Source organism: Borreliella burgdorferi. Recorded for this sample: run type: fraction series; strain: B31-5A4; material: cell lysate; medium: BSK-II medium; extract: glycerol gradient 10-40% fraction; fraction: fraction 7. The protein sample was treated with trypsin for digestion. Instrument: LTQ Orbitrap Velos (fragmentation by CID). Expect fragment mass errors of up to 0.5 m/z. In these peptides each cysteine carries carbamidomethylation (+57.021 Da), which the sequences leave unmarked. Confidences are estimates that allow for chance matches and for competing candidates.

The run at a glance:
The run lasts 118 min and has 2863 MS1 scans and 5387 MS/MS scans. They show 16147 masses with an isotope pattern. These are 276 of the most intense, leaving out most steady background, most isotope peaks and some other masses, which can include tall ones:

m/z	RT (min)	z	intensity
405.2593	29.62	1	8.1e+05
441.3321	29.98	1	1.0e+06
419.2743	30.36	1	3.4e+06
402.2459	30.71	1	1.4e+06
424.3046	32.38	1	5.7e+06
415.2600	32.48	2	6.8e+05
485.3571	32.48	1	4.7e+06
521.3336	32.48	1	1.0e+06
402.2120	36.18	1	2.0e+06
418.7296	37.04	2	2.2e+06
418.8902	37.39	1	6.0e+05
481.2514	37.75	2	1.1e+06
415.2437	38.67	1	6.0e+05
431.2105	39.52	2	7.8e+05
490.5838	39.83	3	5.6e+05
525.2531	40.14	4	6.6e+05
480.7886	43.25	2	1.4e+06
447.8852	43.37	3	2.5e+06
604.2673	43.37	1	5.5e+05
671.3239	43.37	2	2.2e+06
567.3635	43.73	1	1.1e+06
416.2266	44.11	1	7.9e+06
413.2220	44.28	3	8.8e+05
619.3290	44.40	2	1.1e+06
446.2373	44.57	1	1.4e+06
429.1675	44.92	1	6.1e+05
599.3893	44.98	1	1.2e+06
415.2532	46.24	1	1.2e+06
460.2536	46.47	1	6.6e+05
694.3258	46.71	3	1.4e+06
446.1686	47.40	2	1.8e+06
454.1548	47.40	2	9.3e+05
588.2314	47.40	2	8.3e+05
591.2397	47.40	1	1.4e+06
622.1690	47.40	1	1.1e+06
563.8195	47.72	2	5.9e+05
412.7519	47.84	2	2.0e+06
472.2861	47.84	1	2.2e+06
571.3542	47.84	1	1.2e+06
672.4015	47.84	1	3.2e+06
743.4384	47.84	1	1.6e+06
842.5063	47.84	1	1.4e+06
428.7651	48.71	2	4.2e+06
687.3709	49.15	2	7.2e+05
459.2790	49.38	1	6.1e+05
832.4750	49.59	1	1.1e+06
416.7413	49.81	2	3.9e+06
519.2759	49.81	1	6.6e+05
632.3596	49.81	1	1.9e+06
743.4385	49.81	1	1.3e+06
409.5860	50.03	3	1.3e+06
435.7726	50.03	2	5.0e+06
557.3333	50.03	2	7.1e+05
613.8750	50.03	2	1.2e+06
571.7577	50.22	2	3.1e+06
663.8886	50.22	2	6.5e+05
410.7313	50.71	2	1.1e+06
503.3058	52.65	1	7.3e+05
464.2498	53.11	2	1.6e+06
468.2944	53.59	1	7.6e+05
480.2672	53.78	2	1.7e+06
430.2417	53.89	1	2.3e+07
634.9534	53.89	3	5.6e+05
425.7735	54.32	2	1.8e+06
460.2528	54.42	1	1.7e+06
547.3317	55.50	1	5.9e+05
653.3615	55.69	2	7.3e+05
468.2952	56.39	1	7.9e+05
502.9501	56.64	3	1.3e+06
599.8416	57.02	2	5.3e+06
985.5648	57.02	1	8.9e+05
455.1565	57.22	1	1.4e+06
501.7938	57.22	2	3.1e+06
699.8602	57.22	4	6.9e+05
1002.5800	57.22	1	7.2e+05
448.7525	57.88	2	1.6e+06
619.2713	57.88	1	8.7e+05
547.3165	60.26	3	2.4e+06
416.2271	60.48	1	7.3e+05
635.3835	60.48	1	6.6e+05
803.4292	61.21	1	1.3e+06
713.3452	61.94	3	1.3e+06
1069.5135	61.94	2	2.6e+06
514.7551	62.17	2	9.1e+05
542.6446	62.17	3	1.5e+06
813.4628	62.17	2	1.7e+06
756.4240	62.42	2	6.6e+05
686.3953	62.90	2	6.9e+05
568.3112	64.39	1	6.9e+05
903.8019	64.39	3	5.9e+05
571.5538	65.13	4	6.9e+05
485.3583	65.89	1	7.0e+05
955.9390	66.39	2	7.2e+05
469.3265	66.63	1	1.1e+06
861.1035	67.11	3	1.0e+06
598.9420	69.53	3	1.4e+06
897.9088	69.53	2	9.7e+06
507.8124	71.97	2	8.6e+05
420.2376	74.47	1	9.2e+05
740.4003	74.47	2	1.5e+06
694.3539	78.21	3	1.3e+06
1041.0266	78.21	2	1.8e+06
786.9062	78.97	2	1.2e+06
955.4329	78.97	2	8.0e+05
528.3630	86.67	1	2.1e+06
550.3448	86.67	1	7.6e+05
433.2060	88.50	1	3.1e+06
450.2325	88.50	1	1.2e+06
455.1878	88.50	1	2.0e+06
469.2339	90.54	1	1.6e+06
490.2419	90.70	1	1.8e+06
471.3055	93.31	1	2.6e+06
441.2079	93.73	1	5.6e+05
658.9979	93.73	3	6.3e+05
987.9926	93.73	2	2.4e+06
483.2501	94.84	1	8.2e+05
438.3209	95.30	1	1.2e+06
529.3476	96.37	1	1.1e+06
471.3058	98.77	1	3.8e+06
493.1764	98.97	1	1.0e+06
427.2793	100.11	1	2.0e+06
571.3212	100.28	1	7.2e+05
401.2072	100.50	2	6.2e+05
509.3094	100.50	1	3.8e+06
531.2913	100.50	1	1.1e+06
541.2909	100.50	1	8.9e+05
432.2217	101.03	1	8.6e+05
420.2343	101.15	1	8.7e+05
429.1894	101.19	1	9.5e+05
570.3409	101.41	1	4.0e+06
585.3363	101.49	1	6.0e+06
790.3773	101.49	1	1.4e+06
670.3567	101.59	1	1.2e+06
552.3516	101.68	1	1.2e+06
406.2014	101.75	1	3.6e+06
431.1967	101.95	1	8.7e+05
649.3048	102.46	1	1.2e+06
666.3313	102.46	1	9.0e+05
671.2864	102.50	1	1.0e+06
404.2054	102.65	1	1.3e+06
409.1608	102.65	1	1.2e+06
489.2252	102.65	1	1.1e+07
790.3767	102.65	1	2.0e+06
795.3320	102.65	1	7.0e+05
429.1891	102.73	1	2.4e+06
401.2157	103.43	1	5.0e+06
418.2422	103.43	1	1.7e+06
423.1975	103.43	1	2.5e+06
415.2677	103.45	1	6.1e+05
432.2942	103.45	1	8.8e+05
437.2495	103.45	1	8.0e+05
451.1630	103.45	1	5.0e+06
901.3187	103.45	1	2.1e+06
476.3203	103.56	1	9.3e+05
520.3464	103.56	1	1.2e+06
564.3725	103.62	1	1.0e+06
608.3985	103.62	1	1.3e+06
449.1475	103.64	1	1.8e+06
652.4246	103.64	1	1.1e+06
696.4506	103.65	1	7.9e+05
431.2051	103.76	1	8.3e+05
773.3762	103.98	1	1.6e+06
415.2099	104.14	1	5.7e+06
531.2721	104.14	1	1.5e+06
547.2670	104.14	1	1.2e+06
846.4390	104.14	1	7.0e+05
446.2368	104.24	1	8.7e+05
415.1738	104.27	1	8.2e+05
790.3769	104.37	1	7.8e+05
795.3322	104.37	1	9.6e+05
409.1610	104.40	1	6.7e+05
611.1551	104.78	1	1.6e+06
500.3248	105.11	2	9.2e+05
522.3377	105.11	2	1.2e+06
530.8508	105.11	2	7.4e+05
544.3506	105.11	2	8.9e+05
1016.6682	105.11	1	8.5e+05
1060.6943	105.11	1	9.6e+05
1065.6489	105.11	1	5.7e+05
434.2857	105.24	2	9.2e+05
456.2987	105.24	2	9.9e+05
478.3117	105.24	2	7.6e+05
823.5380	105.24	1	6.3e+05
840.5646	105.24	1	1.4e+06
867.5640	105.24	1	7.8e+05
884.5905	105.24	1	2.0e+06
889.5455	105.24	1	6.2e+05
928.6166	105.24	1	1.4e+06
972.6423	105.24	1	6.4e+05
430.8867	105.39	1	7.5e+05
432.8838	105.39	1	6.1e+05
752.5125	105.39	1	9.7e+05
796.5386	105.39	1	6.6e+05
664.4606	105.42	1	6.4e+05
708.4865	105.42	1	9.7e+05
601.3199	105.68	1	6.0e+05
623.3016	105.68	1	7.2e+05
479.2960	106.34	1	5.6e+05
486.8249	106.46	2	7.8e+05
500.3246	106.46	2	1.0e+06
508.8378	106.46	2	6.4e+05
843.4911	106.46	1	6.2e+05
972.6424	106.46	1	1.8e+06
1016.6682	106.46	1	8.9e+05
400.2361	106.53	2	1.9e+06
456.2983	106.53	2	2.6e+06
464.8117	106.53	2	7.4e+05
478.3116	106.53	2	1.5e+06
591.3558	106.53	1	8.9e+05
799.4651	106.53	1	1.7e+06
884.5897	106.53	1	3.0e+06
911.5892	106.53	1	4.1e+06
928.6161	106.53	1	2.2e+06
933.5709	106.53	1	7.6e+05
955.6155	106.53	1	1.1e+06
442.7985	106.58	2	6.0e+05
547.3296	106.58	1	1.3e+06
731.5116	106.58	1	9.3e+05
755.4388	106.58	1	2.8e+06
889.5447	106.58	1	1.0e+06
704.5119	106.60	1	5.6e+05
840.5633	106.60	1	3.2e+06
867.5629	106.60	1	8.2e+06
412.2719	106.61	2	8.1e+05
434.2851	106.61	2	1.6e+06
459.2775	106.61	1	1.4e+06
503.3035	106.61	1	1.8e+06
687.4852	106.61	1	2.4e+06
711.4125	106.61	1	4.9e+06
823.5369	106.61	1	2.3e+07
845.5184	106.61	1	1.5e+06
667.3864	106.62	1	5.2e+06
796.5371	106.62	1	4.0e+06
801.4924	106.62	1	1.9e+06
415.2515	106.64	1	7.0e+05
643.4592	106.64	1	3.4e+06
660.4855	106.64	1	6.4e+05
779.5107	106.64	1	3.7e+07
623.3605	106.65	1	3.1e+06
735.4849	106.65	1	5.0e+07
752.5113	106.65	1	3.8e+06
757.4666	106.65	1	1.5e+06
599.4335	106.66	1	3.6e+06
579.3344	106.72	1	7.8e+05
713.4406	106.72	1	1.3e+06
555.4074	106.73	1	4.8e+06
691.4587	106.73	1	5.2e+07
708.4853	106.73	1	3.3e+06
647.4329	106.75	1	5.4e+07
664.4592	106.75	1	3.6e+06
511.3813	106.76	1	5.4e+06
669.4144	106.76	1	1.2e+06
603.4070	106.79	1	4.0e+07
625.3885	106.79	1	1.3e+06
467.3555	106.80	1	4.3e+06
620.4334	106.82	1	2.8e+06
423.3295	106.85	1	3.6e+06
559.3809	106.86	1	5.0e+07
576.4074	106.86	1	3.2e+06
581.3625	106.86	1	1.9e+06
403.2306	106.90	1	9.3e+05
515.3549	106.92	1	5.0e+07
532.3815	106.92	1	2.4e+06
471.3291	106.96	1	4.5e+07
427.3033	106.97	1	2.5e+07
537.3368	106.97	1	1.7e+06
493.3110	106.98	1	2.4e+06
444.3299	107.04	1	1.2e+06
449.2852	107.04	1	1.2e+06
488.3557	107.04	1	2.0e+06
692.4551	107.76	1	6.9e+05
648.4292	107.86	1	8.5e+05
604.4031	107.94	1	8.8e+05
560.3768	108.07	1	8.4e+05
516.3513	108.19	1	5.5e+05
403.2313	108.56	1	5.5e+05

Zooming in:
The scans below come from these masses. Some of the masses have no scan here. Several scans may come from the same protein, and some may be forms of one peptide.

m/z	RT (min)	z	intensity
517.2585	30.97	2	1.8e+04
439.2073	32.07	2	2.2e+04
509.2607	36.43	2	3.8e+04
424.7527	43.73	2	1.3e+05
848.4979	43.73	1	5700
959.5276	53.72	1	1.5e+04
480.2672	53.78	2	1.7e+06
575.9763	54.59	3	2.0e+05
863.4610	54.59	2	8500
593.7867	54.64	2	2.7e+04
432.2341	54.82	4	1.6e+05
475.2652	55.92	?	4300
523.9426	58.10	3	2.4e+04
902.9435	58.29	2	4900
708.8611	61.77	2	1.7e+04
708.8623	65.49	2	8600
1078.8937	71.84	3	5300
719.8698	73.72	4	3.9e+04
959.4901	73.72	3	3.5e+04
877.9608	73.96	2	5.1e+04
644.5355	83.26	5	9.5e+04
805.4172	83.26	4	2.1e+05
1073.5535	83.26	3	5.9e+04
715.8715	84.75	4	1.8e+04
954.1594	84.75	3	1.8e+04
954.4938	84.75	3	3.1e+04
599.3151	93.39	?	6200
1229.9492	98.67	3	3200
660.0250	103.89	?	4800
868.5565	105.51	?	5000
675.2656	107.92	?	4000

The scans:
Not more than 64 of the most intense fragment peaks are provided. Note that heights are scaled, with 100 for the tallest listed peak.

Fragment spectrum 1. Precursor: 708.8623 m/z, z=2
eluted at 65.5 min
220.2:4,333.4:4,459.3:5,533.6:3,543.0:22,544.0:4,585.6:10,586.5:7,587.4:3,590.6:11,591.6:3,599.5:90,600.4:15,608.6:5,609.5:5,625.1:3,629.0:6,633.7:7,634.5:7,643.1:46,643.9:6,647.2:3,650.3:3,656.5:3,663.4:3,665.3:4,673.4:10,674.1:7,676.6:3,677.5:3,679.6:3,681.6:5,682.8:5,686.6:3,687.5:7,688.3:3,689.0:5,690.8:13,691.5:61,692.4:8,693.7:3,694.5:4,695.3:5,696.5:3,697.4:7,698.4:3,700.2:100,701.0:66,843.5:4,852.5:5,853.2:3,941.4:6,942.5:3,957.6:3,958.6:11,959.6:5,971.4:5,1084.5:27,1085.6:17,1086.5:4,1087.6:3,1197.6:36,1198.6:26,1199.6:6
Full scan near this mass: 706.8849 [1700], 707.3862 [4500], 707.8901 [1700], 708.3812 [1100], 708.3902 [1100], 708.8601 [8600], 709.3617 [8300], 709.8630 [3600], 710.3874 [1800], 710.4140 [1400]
Proposed peptides:
1. SLEEPMRQIISN (99%)
Source protein: Chaperonin GroEL (groEL, P0C923)
Ions assigned:
220.2  y2
333.4  y3
459.3  b4
543.0  b9++
599.5  b10++
643.1  b11++
687.5  b6
688.3  b6 iso1
700.2  precursor-H2O++
941.4  y8-NH3
942.5  y8-NH3 iso1
958.6  y8
959.6  y8 iso1
971.4  b8
1084.5  b9
1085.6  b9 iso1
1197.6  b10
1198.6  b10 iso1

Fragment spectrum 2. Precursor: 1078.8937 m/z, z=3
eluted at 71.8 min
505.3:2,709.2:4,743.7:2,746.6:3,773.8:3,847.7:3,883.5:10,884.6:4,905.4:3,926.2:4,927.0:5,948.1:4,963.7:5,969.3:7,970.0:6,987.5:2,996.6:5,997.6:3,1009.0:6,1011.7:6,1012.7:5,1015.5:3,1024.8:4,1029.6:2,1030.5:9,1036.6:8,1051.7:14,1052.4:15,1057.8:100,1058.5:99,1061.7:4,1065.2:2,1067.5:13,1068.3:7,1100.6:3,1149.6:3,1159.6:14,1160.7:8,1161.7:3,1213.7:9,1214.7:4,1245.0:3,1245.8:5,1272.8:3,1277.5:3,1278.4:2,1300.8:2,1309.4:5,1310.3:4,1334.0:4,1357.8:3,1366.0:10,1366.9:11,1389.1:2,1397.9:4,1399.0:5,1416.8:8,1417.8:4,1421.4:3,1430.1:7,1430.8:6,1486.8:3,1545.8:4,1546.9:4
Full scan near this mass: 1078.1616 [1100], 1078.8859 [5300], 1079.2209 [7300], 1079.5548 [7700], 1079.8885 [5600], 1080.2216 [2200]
Proposed peptides:
1. SLEEPM(+15.99)RQIISNAGFEGSIYIHQIKTEK (90%)
Source protein: Chaperonin GroEL (groEL, P0C923)
Ions assigned:
505.3  y4
746.6  y6
883.5  y7
884.6  y7 iso1
987.5  b8
996.6  y8
997.6  y8 iso1
1011.7  y18++
1030.5  b27+++
1100.6  b9
1159.6  y9
1160.7  y9 iso1
1213.7  b10
1214.7  b10 iso1
1272.8  y10
1300.8  b11
1366.0  b24++
1416.8  y12
1417.8  y12 iso1
1545.8  y13
1546.9  y13 iso1

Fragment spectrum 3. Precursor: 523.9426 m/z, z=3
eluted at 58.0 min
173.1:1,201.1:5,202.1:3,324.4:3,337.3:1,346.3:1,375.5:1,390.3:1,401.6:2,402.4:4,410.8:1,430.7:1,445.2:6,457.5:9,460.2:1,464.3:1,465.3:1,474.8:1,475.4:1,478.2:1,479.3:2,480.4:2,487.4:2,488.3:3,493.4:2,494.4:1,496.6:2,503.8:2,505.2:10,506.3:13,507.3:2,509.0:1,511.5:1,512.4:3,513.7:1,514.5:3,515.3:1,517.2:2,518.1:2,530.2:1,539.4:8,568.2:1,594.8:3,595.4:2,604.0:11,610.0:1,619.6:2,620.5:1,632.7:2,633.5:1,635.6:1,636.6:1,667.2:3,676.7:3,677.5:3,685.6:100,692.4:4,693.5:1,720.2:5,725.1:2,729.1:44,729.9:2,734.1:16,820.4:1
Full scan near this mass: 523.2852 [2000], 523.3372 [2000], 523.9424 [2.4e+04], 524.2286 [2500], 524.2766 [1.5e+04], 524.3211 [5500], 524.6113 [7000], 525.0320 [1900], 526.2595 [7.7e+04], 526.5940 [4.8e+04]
Proposed peptides:
1. LSYEEKQGFEIVK (99%)
Source protein: Chaperonin GroEL (groEL, P0C923)
Ions assigned:
201.1  b2
457.5  y11+++
488.3  y4
539.4  y9++
604.0  y10++
685.6  y11++
692.4  y6
693.5  y6 iso1
729.1  y12++

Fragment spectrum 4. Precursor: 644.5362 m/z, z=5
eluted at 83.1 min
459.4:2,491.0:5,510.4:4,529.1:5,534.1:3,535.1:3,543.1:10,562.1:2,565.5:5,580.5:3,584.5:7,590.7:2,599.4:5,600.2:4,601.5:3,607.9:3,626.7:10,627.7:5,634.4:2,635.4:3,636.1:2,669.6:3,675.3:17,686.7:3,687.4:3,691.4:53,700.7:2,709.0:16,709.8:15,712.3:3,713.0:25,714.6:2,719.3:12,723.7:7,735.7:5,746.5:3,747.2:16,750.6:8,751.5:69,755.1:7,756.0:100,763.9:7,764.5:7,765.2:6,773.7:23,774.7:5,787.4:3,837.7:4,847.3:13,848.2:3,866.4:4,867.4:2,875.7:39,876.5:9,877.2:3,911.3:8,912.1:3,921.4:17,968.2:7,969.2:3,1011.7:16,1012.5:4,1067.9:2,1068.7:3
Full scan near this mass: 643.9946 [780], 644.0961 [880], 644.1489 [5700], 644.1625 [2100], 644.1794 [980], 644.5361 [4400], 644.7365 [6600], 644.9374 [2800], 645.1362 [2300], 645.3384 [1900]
Proposed peptides:
1. SLEEPMRQIISNAGFEGSIYIHQIKTEK (90%)
Source protein: Chaperonin GroEL (groEL, P0C923)
Ions assigned:
543.1  b9++
687.4  b6
709.0  y12++
746.5  y6
773.7  y13++
847.3  y14++
875.7  y15++
1011.7  y18++

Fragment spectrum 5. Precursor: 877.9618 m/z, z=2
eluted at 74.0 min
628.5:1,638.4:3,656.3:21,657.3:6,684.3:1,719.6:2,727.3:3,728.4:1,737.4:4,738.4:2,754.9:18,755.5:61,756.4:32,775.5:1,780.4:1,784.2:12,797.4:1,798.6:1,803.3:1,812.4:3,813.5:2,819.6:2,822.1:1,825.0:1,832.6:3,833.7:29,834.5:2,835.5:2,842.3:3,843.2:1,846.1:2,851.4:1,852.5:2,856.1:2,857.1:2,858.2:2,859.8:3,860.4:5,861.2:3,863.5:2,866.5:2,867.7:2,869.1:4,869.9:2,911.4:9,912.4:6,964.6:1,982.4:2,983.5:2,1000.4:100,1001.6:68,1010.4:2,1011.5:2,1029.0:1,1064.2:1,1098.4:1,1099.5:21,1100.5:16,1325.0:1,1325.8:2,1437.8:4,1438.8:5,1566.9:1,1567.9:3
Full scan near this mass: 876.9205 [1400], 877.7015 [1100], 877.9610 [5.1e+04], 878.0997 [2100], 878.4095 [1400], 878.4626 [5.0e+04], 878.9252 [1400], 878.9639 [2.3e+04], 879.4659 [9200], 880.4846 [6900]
Proposed peptides:
1. AAVEEGVVPGGGSTLIEVA (90%)
Source protein: Chaperonin GroEL (groEL, P0C923)
Ions assigned:
638.4  b7-H2O
656.3  b7
657.3  b7 iso1
727.3  a8
737.4  b8-H2O
738.4  b8-H2O iso1
755.5  b8
756.4  b8 iso1
852.5  b9
869.1  precursor-H2O++
1000.4  y11
1001.6  y11 iso1
1099.5  y12
1100.5  y12 iso1
1437.8  b16

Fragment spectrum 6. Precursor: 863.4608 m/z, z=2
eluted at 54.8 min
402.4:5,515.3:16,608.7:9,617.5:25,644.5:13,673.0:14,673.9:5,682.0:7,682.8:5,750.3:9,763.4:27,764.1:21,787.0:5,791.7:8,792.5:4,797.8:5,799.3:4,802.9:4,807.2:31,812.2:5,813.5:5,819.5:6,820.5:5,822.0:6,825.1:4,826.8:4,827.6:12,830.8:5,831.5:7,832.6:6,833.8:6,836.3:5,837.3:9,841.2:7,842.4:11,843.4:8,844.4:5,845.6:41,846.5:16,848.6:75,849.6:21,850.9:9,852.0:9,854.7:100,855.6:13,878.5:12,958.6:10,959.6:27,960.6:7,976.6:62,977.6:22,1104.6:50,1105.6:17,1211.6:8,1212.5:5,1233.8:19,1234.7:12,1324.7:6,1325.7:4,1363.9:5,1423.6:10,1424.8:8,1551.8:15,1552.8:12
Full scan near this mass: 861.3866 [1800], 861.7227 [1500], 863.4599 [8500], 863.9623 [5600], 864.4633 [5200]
Compared with scan 3, this peptide measures about 156.10 Da heavier. Moved by the same mass, divided by the ion's charge: that scan's y4 to 644.5 (y5 here), y6 to 848.6 (y7 here), y9++ to 617.5 (y10++ here), y10++ to 682.0 (y11++ here), y11++ to 763.4 (y12++ here).
Proposed peptides:
1. LSYEEKQGFEIVKR (99%)
Source protein: Chaperonin GroEL (groEL, P0C923)
Ions assigned:
402.4  y3
515.3  y4
617.5  y10++
644.5  y5
673.0  y11-H2O++
682.0  y11++
750.3  b6
763.4  y12++
807.2  y13++
831.5  y7-NH3
848.6  y7
849.6  y7 iso1
854.7  precursor-H2O++
878.5  b7
958.6  y8-H2O
959.6  y8-NH3
960.6  y8-NH3 iso1
976.6  y8
977.6  y8 iso1
1104.6  y9
1105.6  y9 iso1
1211.6  b10
1212.5  b10 iso1
1233.8  y10
1234.7  y10 iso1
1324.7  b11
1325.7  b11 iso1
1423.6  b12
1424.8  b12 iso1
1551.8  b13
1552.8  b13 iso1

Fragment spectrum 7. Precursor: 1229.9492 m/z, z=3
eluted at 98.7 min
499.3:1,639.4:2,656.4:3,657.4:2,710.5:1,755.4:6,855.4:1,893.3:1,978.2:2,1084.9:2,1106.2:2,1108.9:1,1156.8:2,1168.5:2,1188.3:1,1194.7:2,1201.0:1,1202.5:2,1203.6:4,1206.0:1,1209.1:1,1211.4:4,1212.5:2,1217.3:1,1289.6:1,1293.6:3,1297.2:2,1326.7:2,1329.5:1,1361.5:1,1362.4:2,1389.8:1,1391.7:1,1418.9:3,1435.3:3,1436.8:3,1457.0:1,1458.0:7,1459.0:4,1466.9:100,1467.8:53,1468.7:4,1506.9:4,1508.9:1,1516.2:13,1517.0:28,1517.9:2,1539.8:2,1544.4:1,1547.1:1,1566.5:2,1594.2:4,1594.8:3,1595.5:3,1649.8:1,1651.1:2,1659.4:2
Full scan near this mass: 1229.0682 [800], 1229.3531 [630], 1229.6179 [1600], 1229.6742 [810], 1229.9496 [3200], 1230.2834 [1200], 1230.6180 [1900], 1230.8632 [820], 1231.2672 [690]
Proposed peptides:
1. AAVEEGVVPGGGSTLIEVAM(+15.99)YLDTIDTSKLSYEEK (90%)
Source protein: Chaperonin GroEL (groEL, P0C923)
Ions assigned:
656.4  b7
657.4  b7 iso1
755.4  b8
1211.4  b14
1212.5  b14 iso1
1293.6  b26-H2O++
1418.9  y26++
1466.9  y27++
1517.0  y28++
1566.5  y29++
1594.8  y30++
1659.4  y31++

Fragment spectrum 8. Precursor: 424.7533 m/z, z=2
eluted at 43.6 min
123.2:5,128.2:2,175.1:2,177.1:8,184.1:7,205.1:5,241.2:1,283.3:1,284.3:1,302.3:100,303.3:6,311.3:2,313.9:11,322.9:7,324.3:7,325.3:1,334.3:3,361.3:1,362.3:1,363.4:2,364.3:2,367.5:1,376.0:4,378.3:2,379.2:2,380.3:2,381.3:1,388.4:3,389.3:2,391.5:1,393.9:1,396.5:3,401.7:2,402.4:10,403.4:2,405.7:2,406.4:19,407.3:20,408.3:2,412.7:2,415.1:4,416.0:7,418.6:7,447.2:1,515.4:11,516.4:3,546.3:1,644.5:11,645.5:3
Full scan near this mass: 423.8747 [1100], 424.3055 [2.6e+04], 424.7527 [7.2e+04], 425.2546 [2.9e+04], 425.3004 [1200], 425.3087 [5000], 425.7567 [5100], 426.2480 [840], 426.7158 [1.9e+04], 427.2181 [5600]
Against scan 6, this peptide measures about 877.41 Da lighter. The peaks in common include scan 6's y3, y4 and y5. Moved by the same mass: scan 6's b10 to 334.3 (b3 here).
Proposed peptides:
1. GFEIVKR (99%)
Source protein: Chaperonin GroEL (groEL, P0C923)
Ions assigned:
175.1  y1
177.1  a2
205.1  b2
313.9  y5-H2O++
322.9  y5++
334.3  b3
396.5  y6++
402.4  y3
403.4  y3 iso1
416.0  precursor-H2O++
515.4  y4
516.4  y4 iso1
644.5  y5
645.5  y5 iso1

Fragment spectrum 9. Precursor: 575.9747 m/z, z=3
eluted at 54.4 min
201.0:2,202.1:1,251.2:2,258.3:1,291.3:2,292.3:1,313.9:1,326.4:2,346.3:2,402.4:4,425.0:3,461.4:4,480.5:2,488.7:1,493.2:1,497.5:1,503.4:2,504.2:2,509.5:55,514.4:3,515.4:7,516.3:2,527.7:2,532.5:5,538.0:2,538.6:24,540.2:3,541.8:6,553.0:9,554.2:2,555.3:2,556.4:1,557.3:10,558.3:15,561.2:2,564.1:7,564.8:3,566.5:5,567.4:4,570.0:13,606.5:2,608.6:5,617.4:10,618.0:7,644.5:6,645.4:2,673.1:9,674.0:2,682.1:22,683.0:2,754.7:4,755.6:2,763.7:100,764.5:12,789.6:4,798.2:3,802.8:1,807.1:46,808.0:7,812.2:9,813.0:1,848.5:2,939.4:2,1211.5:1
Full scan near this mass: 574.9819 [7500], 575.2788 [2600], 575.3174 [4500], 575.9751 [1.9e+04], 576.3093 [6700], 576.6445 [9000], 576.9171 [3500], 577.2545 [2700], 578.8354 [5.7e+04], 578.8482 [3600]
The same neutral mass as scan 6, in a different charge state and at about the same time. Shared peaks include scan 6's y3, y4, y5, y7, y10++, y11++, y12++ and y13++.
Proposed peptides:
1. LSYEEKQGFEIVKR (99%)
Source protein: Chaperonin GroEL (groEL, P0C923)
Ions assigned:
326.4  y8+++
402.4  y3
425.0  y7++
509.5  y12+++
515.4  y4
516.3  y4 iso1
538.6  y13+++
541.8  b9++
553.0  y9++
570.0  precursor-H2O+++
606.5  b10++
617.4  y10++
644.5  y5
645.4  y5 iso1
673.1  y11-H2O++
682.1  y11++
763.7  y12++
807.1  y13++
848.5  y7

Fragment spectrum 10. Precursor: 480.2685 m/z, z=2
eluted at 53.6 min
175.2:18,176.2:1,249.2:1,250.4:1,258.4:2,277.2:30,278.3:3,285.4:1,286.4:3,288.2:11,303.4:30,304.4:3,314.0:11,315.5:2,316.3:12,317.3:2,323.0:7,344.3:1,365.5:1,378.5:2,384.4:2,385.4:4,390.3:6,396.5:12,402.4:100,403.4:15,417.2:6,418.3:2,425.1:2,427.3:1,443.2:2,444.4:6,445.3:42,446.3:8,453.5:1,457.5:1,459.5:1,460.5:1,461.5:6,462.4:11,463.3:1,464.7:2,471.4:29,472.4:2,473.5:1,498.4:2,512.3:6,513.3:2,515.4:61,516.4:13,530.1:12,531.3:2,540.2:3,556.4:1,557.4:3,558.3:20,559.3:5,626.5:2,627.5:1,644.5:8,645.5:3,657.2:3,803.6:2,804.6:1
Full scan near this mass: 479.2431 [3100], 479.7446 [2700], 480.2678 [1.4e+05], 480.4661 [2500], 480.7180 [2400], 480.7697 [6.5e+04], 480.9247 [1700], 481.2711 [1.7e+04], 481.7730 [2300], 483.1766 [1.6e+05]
Against scan 8, this peptide measures about 111.03 Da heavier. The peaks in common include scan 8's y1, y3, y4, y5, y5++ and y6++. Moved by the same mass: that scan's b2 to 316.3 (b3 here), b3 to 445.3 (b4 here).
Proposed peptides:
1. (-17.03)-QGFEIVKR (99%)
Source protein: Chaperonin GroEL (groEL, P0C923)
Ions assigned:
175.2  y1
288.2  a3
303.4  y2
314.0  y5-H2O++
316.3  b3
323.0  y5++
385.4  y3-NH3
396.5  y6++
402.4  y3
403.4  y3 iso1
417.2  a4
445.3  b4
446.3  b4 iso1
471.4  precursor-H2O++
515.4  y4
516.4  y4 iso1
558.3  b5
559.3  b5 iso1
626.5  y5-H2O
644.5  y5
645.5  y5 iso1

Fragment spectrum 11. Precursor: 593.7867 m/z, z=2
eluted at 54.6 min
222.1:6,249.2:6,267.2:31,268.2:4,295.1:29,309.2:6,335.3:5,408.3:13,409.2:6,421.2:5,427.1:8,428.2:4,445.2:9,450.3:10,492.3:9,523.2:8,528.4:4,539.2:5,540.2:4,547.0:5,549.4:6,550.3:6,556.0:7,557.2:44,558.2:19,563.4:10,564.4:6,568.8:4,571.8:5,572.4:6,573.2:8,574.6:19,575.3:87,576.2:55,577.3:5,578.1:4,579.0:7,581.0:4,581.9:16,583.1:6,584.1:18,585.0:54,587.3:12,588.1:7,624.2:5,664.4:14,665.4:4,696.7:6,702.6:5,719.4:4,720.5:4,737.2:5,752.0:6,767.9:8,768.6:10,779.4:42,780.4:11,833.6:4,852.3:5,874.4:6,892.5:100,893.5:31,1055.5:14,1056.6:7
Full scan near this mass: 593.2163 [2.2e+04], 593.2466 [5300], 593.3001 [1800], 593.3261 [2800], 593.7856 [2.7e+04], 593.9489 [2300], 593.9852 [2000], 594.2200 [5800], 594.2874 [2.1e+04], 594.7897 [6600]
Proposed peptides:
1. MYLDTIDTSK (99%)
Source protein: Chaperonin GroEL (groEL, P0C923)
Ions assigned:
267.2  a2
295.1  b2
335.3  y3
408.3  b3
450.3  y4
523.2  b4
528.4  y9++
563.4  y5
585.0  precursor-H2O++
624.2  b5
664.4  y6
665.4  y6 iso1
719.4  b6-H2O
779.4  y7
780.4  y7 iso1
852.3  b7
874.4  y8-H2O
892.5  y8
893.5  y8 iso1
1055.5  y9
1056.6  y9 iso1

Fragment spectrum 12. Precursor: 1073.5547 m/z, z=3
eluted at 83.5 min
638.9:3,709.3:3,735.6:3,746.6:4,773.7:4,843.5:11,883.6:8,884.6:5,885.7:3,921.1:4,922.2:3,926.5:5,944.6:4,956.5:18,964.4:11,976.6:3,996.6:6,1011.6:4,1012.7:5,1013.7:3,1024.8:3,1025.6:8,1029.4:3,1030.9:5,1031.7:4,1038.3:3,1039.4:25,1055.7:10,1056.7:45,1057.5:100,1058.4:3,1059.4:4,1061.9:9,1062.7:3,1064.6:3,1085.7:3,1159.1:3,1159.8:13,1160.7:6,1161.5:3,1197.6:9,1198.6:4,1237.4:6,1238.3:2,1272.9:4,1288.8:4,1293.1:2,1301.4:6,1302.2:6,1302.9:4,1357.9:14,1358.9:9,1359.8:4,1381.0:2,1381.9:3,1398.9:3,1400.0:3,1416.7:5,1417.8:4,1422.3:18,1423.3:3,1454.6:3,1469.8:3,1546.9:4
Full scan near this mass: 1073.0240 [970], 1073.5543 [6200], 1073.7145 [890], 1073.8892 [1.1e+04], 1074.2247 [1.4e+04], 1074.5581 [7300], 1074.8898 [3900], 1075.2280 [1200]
Relative to scan 2, this peptide measures about 16.02 Da lighter. The peaks in common include that scan's y6, y7, y8, y9, y10 and y18++. Moved by the same mass, divided by the ion's charge: that scan's b10 to 1197.6, b24++ to 1357.9.
Proposed peptides:
1. SLEEPMRQIISNAGFEGSIYIHQIKTEK (99%)
Source protein: Chaperonin GroEL (groEL, P0C923)
Ions assigned:
746.6  y6
843.5  b7
883.6  y7
884.6  y7 iso1
996.6  y8
1011.6  y18++
1056.7  a9
1159.8  y9
1160.7  y9 iso1
1197.6  b10
1198.6  b10 iso1
1237.4  b22++
1272.9  y10
1301.4  b23++
1357.9  b24++
1469.8  b13

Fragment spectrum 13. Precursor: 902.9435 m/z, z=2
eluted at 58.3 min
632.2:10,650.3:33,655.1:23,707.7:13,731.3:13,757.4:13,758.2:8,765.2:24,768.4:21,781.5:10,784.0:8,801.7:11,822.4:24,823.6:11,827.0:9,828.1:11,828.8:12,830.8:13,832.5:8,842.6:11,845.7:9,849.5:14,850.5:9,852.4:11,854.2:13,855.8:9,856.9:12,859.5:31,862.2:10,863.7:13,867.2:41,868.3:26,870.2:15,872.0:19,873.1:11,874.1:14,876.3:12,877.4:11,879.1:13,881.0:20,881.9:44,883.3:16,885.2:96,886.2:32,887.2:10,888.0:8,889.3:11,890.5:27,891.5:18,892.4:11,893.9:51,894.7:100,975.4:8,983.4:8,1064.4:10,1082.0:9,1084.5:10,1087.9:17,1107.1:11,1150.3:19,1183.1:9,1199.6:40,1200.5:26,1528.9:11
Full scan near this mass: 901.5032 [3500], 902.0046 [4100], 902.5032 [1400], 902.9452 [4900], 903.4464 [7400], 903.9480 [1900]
Proposed peptides:
1. YLDTIDTSKLSYEEK (99%)
Source protein: Chaperonin GroEL (groEL, P0C923)
Ions assigned:
655.1  y5
768.4  y6
822.4  b7
823.6  b7 iso1
893.9  precursor-H2O++
894.7  precursor-NH3++
983.4  y8
1084.5  y9
1199.6  y10
1200.5  y10 iso1
1528.9  y13

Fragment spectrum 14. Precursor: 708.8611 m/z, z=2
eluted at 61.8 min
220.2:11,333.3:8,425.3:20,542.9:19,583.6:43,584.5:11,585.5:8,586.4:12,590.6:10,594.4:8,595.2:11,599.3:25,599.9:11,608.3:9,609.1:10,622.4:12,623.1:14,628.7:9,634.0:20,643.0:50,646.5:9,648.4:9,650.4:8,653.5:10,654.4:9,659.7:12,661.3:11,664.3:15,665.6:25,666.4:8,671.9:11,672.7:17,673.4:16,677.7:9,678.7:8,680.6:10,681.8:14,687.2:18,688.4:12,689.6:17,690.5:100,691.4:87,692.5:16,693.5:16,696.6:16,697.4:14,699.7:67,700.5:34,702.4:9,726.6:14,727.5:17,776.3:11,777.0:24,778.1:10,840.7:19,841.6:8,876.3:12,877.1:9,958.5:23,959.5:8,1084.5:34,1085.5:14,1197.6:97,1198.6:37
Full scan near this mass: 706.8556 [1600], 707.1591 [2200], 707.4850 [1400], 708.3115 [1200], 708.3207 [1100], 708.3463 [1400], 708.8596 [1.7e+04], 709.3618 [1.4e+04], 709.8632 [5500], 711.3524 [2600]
Same precursor as scan 1, but 4 min earlier. Shared peaks include that scan's b6, b9, b10, b11++, y2, y3 and y8.
Proposed peptides:
1. SLEEPMRQIISN (99%)
Source protein: Chaperonin GroEL (groEL, P0C923)
Ions assigned:
220.2  y2
333.3  y3
643.0  b11++
665.6  y11++
687.2  b6
699.7  precursor-H2O++
958.5  y8
959.5  y8 iso1
1084.5  b9
1085.5  b9 iso1
1197.6  b10
1198.6  b10 iso1

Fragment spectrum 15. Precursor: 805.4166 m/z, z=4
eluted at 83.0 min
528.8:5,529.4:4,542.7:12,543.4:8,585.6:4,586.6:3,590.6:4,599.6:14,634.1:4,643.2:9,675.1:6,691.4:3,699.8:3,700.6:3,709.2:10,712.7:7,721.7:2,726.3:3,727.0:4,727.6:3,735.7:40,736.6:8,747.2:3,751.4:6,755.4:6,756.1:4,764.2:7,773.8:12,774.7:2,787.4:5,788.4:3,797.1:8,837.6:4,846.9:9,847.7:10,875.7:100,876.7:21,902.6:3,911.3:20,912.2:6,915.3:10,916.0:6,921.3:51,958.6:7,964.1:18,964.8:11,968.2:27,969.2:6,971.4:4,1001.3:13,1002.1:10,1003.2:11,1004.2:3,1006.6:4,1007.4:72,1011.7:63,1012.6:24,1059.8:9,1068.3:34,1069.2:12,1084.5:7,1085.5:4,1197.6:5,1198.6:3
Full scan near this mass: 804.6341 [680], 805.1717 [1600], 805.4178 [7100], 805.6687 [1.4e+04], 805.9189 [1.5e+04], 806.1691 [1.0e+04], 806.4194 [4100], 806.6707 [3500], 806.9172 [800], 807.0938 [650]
The same neutral mass as scan 4, at another charge and at about the same time. The peaks in common include scan 4's b9++, y12++, y13++, y14++, y15++ and y18++.
Proposed peptides:
1. SLEEPMRQIISNAGFEGSIYIHQIKTEK (90%)
Source protein: Chaperonin GroEL (groEL, P0C923)
Ions assigned:
542.7  b9++
599.6  b10++
643.2  b11++
709.2  y12++
735.7  b13++
773.8  y13++
846.9  y14++
875.7  y15++
911.3  y16++
921.3  y24+++ or b17-H2O++
964.1  y25+++
968.2  y17++
971.4  b8
1011.7  y18++
1068.3  y19++
1084.5  b9
1085.5  b9 iso1
1197.6  b10
1198.6  b10 iso1

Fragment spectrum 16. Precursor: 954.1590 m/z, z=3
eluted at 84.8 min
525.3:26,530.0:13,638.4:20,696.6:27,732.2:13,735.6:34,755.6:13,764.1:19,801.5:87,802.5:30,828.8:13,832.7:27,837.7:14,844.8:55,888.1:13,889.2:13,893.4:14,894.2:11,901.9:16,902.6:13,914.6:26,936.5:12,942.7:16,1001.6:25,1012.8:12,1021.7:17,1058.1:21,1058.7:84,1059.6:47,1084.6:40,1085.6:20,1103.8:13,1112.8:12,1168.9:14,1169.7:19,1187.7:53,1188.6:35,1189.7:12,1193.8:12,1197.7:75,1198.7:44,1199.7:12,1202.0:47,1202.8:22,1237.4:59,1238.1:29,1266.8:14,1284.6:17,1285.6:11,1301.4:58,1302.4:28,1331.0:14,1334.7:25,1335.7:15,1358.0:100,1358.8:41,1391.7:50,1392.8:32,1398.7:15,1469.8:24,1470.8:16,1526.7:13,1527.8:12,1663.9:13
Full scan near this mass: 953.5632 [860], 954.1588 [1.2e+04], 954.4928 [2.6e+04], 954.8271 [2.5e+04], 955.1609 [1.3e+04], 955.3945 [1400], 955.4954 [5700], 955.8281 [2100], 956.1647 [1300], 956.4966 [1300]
Relative to scan 15, this peptide measures about 358.18 Da lighter. Shared peaks include scan 15's b9, b10 and b13++. Moved by the same mass, divided by the ion's charge: that scan's y12++ to 530.0 (y9++ here), y15++ to 696.6 (y12++ here), y16++ to 732.2 (y13++ here), y18++ to 832.7 (y15++ here), y25+++ to 844.8 (y22+++ here).
Proposed peptides:
1. SLEEPMRQIISNAGFEGSIYIHQIK (99%)
Source protein: Chaperonin GroEL (groEL, P0C923)
Ions assigned:
525.3  y4
530.0  y9++
638.4  y5
696.6  y12++
732.2  y13++
735.6  b13++
764.1  b14++
801.5  y6
802.5  y6 iso1
832.7  y15++
837.7  b15++
844.8  y22+++
901.9  b16++
914.6  y7
936.5  y17-H2O++
1001.6  y8
1021.7  b19-H2O++
1058.7  y9
1059.6  y9 iso1
1084.6  b9
1085.6  b9 iso1
1168.9  b21++
1169.7  y10-H2O or a10
1187.7  y10
1188.6  y10 iso1
1197.7  b10
1198.7  b10 iso1
1202.0  y21++
1237.4  b22++
1284.6  b11
1285.6  b11 iso1
1301.4  b23++
1331.0  y23++
1334.7  y11
1335.7  y11 iso1
1358.0  b24++
1391.7  y12
1392.8  y12 iso1
1398.7  b12
1469.8  b13
1470.8  b13 iso1
1526.7  b14
1527.8  b14 iso1
1663.9  y15

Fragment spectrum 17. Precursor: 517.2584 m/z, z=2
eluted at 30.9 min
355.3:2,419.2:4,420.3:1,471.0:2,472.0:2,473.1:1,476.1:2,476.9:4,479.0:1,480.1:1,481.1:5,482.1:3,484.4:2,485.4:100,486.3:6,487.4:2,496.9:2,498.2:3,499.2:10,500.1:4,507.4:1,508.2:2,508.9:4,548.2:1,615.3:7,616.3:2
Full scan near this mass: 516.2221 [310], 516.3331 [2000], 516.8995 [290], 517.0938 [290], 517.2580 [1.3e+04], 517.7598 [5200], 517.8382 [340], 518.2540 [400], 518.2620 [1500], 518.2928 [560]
Proposed peptides:
1. RSLEEPM(+15.99)R (90%)
Source protein: Chaperonin GroEL (groEL, P0C923)
Ions assigned:
419.2  y3
420.3  y3 iso1
615.3  b5
616.3  b5 iso1

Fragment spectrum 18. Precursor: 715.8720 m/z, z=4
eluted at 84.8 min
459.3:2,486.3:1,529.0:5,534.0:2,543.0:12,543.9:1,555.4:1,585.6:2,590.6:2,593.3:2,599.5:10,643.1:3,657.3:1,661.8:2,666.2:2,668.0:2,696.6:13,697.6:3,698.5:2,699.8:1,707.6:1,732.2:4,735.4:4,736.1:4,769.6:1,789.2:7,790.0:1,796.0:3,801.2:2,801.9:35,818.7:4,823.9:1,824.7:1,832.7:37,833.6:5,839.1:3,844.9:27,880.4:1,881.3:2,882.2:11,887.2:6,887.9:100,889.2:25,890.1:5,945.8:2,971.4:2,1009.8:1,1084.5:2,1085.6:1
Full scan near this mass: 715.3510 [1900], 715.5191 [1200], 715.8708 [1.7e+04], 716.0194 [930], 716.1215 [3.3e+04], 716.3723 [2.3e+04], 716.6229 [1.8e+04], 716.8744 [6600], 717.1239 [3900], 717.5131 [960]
Same neutral mass as scan 16, at another charge and at about the same time. Shared peaks include scan 16's b9, b13++, y12++, y13++, y15++ and y22+++.
Proposed peptides:
1. SLEEPMRQIISNAGFEGSIYIHQIK (99%)
Source protein: Chaperonin GroEL (groEL, P0C923)
Ions assigned:
543.0  b9++
599.5  b10++
643.1  b11++
696.6  y12++
732.2  y13++
735.4  b13++
789.2  y14++
801.9  y21+++ or y6
832.7  y15++
844.9  y22+++
887.9  y23+++
889.2  y16++
945.8  y17++
1084.5  b9
1085.6  b9 iso1

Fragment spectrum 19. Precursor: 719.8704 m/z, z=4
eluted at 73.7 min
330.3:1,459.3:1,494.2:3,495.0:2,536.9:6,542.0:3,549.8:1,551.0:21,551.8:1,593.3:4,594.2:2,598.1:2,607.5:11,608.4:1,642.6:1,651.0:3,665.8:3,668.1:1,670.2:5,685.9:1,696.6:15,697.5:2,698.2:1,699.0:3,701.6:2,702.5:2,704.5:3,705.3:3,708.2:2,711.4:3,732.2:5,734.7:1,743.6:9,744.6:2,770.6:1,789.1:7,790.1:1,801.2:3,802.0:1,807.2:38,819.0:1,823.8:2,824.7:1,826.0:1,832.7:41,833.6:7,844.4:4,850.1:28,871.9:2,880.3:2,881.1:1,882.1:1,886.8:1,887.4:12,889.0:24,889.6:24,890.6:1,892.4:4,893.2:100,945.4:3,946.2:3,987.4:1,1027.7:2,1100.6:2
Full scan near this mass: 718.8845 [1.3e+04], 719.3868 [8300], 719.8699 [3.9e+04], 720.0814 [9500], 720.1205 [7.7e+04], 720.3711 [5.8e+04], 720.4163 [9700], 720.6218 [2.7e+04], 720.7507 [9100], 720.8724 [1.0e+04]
Compared with scan 18, this peptide measures about 15.99 Da heavier. Shared peaks include scan 18's y12++, y13++, y14++, y15++, y16++ and y17++. Shifted by that mass, divided by the ion's charge: scan 18's b9++ to 551.0, b10++ to 607.5, b11++ to 651.0, b13++ to 743.6, y22+++ to 850.1.
Proposed peptides:
1. SLEEPM(+15.99)RQIISNAGFEGSIYIHQIK (98%)
Source protein: Chaperonin GroEL (groEL, P0C923)
Ions assigned:
494.2  b8++
551.0  b9++
593.3  y16+++
607.5  b10++
651.0  b11++
696.6  y12++
699.0  b12-H2O++
732.2  y13++
743.6  b13++
789.1  y14++
807.2  y21+++
832.7  y15++
850.1  y22+++
889.0  y16++
893.2  y23+++
945.4  y17++

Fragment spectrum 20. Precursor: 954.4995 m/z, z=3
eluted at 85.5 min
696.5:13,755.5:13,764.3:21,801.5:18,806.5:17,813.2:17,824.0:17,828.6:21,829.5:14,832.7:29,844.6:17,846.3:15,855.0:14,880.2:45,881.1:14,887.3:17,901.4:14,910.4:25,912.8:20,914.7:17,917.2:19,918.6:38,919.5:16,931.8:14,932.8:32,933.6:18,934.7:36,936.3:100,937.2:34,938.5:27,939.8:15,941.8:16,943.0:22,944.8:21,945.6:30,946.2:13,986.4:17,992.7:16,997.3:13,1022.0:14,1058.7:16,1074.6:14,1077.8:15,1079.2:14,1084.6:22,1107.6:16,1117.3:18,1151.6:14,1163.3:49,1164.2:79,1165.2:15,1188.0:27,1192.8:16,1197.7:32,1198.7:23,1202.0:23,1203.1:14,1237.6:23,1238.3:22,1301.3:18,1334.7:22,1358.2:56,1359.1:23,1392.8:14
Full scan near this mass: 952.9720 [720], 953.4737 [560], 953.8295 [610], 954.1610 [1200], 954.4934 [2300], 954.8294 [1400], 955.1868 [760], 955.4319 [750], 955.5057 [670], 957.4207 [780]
Proposed peptides:
1. SLEEPMRQIISNAGFEGSIYIHQIK selected as M+1 (75%)
2. SLEEPMRQIISN(+0.98)AGFEGSIYIHQIK (20%)
Deamidation and a 13C precursor both add about 1 Da.
Source protein: Chaperonin GroEL (groEL, P0C923)
Ions assigned (first sequence):
696.5  y12++
764.3  b14++
801.5  y6
832.7  y15++
914.7  y7
945.6  y17++
1058.7  y9
1084.6  b9
1197.7  b10
1198.7  b10 iso1
1202.0  y21++
1301.3  b23++
1334.7  y11
1358.2  b24++

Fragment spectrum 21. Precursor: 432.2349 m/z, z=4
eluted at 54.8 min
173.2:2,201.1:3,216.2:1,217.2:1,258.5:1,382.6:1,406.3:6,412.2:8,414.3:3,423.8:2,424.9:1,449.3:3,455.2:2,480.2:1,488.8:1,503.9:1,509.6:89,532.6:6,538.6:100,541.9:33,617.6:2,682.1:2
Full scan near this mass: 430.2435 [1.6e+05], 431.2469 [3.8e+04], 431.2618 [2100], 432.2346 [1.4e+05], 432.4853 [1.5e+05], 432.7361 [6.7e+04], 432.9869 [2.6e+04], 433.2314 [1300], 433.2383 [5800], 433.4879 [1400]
Same neutral mass as scan 9, in a different charge state and at about the same time. The peaks in common include that scan's b9++, y11++, y12+++ and y13+++.
Proposed peptides:
1. LSYEEKQGFEIVKR (99%)
Source protein: Chaperonin GroEL (groEL, P0C923)
Ions assigned:
201.1  b2
412.2  y10+++
509.6  y12+++
538.6  y13+++
541.9  b9++
682.1  y11++

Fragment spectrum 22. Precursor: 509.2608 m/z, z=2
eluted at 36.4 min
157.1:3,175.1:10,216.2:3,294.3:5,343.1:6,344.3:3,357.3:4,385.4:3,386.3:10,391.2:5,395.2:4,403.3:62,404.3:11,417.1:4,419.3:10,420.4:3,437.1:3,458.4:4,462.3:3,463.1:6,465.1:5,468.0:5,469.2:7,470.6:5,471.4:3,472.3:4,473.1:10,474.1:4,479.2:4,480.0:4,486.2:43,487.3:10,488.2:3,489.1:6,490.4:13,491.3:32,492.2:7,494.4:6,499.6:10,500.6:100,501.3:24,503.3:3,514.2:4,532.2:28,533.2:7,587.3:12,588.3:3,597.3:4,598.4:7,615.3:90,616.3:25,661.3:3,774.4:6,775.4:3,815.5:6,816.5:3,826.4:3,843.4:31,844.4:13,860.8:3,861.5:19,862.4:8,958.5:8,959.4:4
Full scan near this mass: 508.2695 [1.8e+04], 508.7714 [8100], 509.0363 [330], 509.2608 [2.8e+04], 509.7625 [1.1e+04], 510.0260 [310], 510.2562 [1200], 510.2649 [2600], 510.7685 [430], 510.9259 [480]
Proposed peptides:
1. RSLEEPMR (99%)
Source protein: Chaperonin GroEL (groEL, P0C923)
Ions assigned:
157.1  y1-H2O
175.1  y1
216.2  a2
357.3  b3
403.3  y3
404.3  y3 iso1
469.2  b4-NH3
486.2  b4
487.3  b4 iso1
500.6  precursor-H2O++
514.2  y4-H2O
532.2  y4
533.2  y4 iso1
587.3  a5
597.3  b5-H2O
598.4  b5-NH3
615.3  b5
616.3  b5 iso1
661.3  y5
774.4  y6
775.4  y6 iso1
826.4  b7-NH3
843.4  b7
844.4  b7 iso1
861.5  y7
862.4  y7 iso1

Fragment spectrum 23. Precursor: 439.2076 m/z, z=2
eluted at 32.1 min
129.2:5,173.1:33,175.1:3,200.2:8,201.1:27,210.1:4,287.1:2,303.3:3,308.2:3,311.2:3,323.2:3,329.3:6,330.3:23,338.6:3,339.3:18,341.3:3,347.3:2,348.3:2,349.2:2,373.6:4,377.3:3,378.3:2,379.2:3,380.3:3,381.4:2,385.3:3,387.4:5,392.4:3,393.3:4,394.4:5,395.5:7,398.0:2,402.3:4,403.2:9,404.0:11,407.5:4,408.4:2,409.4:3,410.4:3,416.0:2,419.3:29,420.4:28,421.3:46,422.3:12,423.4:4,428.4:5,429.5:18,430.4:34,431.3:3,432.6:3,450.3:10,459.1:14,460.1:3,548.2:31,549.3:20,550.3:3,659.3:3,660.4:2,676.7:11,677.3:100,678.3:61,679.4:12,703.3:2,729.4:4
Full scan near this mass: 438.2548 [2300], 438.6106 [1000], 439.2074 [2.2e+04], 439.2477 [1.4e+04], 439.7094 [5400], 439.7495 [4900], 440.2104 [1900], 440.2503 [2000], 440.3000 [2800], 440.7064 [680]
Proposed peptides:
1. SLEEPM(+15.99)R (95%)
Source protein: Chaperonin GroEL (groEL, P0C923)
Ions assigned:
173.1  a2
175.1  y1
201.1  b2
330.3  b3
339.3  y5++
402.3  y3-NH3
419.3  y3
430.4  precursor-H2O++
459.1  b4
460.1  b4 iso1
548.2  y4
659.3  y5-H2O
677.3  y5
703.3  b6

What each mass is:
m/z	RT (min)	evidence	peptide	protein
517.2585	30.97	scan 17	RSLEEPM(+15.99)R	groEL
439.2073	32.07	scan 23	SLEEPM(+15.99)R	groEL
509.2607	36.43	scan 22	RSLEEPMR	groEL
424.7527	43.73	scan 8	GFEIVKR	groEL
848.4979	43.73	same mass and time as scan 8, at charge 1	GFEIVKR	groEL
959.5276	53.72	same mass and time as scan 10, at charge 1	(-17.03)-QGFEIVKR	groEL
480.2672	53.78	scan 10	(-17.03)-QGFEIVKR	groEL
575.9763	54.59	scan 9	LSYEEKQGFEIVKR	groEL
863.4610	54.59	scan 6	LSYEEKQGFEIVKR	groEL
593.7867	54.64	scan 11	MYLDTIDTSK	groEL
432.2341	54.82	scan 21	LSYEEKQGFEIVKR	groEL
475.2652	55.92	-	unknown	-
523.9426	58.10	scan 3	LSYEEKQGFEIVK	groEL
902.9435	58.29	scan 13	YLDTIDTSKLSYEEK	groEL
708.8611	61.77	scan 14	SLEEPMRQIISN	groEL
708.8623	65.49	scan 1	SLEEPMRQIISN	groEL
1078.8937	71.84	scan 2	SLEEPM(+15.99)RQIISNAGFEGSIYIHQIKTEK	groEL
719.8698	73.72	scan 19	SLEEPM(+15.99)RQIISNAGFEGSIYIHQIK	groEL
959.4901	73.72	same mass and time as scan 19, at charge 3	SLEEPM(+15.99)RQIISNAGFEGSIYIHQIK	groEL
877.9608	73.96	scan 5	AAVEEGVVPGGGSTLIEVA	groEL
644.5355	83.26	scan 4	SLEEPMRQIISNAGFEGSIYIHQIKTEK	groEL
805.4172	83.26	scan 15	SLEEPMRQIISNAGFEGSIYIHQIKTEK	groEL
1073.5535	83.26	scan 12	SLEEPMRQIISNAGFEGSIYIHQIKTEK	groEL
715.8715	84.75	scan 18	SLEEPMRQIISNAGFEGSIYIHQIK	groEL
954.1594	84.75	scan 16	SLEEPMRQIISNAGFEGSIYIHQIK	groEL
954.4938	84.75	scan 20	SLEEPMRQIISNAGFEGSIYIHQIK selected as M+1 (uncertain)	groEL
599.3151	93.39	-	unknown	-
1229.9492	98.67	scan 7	AAVEEGVVPGGGSTLIEVAM(+15.99)YLDTIDTSKLSYEEK	groEL
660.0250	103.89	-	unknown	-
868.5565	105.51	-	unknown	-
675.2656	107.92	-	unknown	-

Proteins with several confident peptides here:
- Scans 1, 2, 3, 4, 5, 6, 7, 8, 9, 10, 11, 12, 13, 14, 15, 16, 17, 18, 19, 20, 21, 22 and 23: 13 peptides of Chaperonin GroEL (groEL, P0C923). These scans cover residues 403-473 of its 545 residues.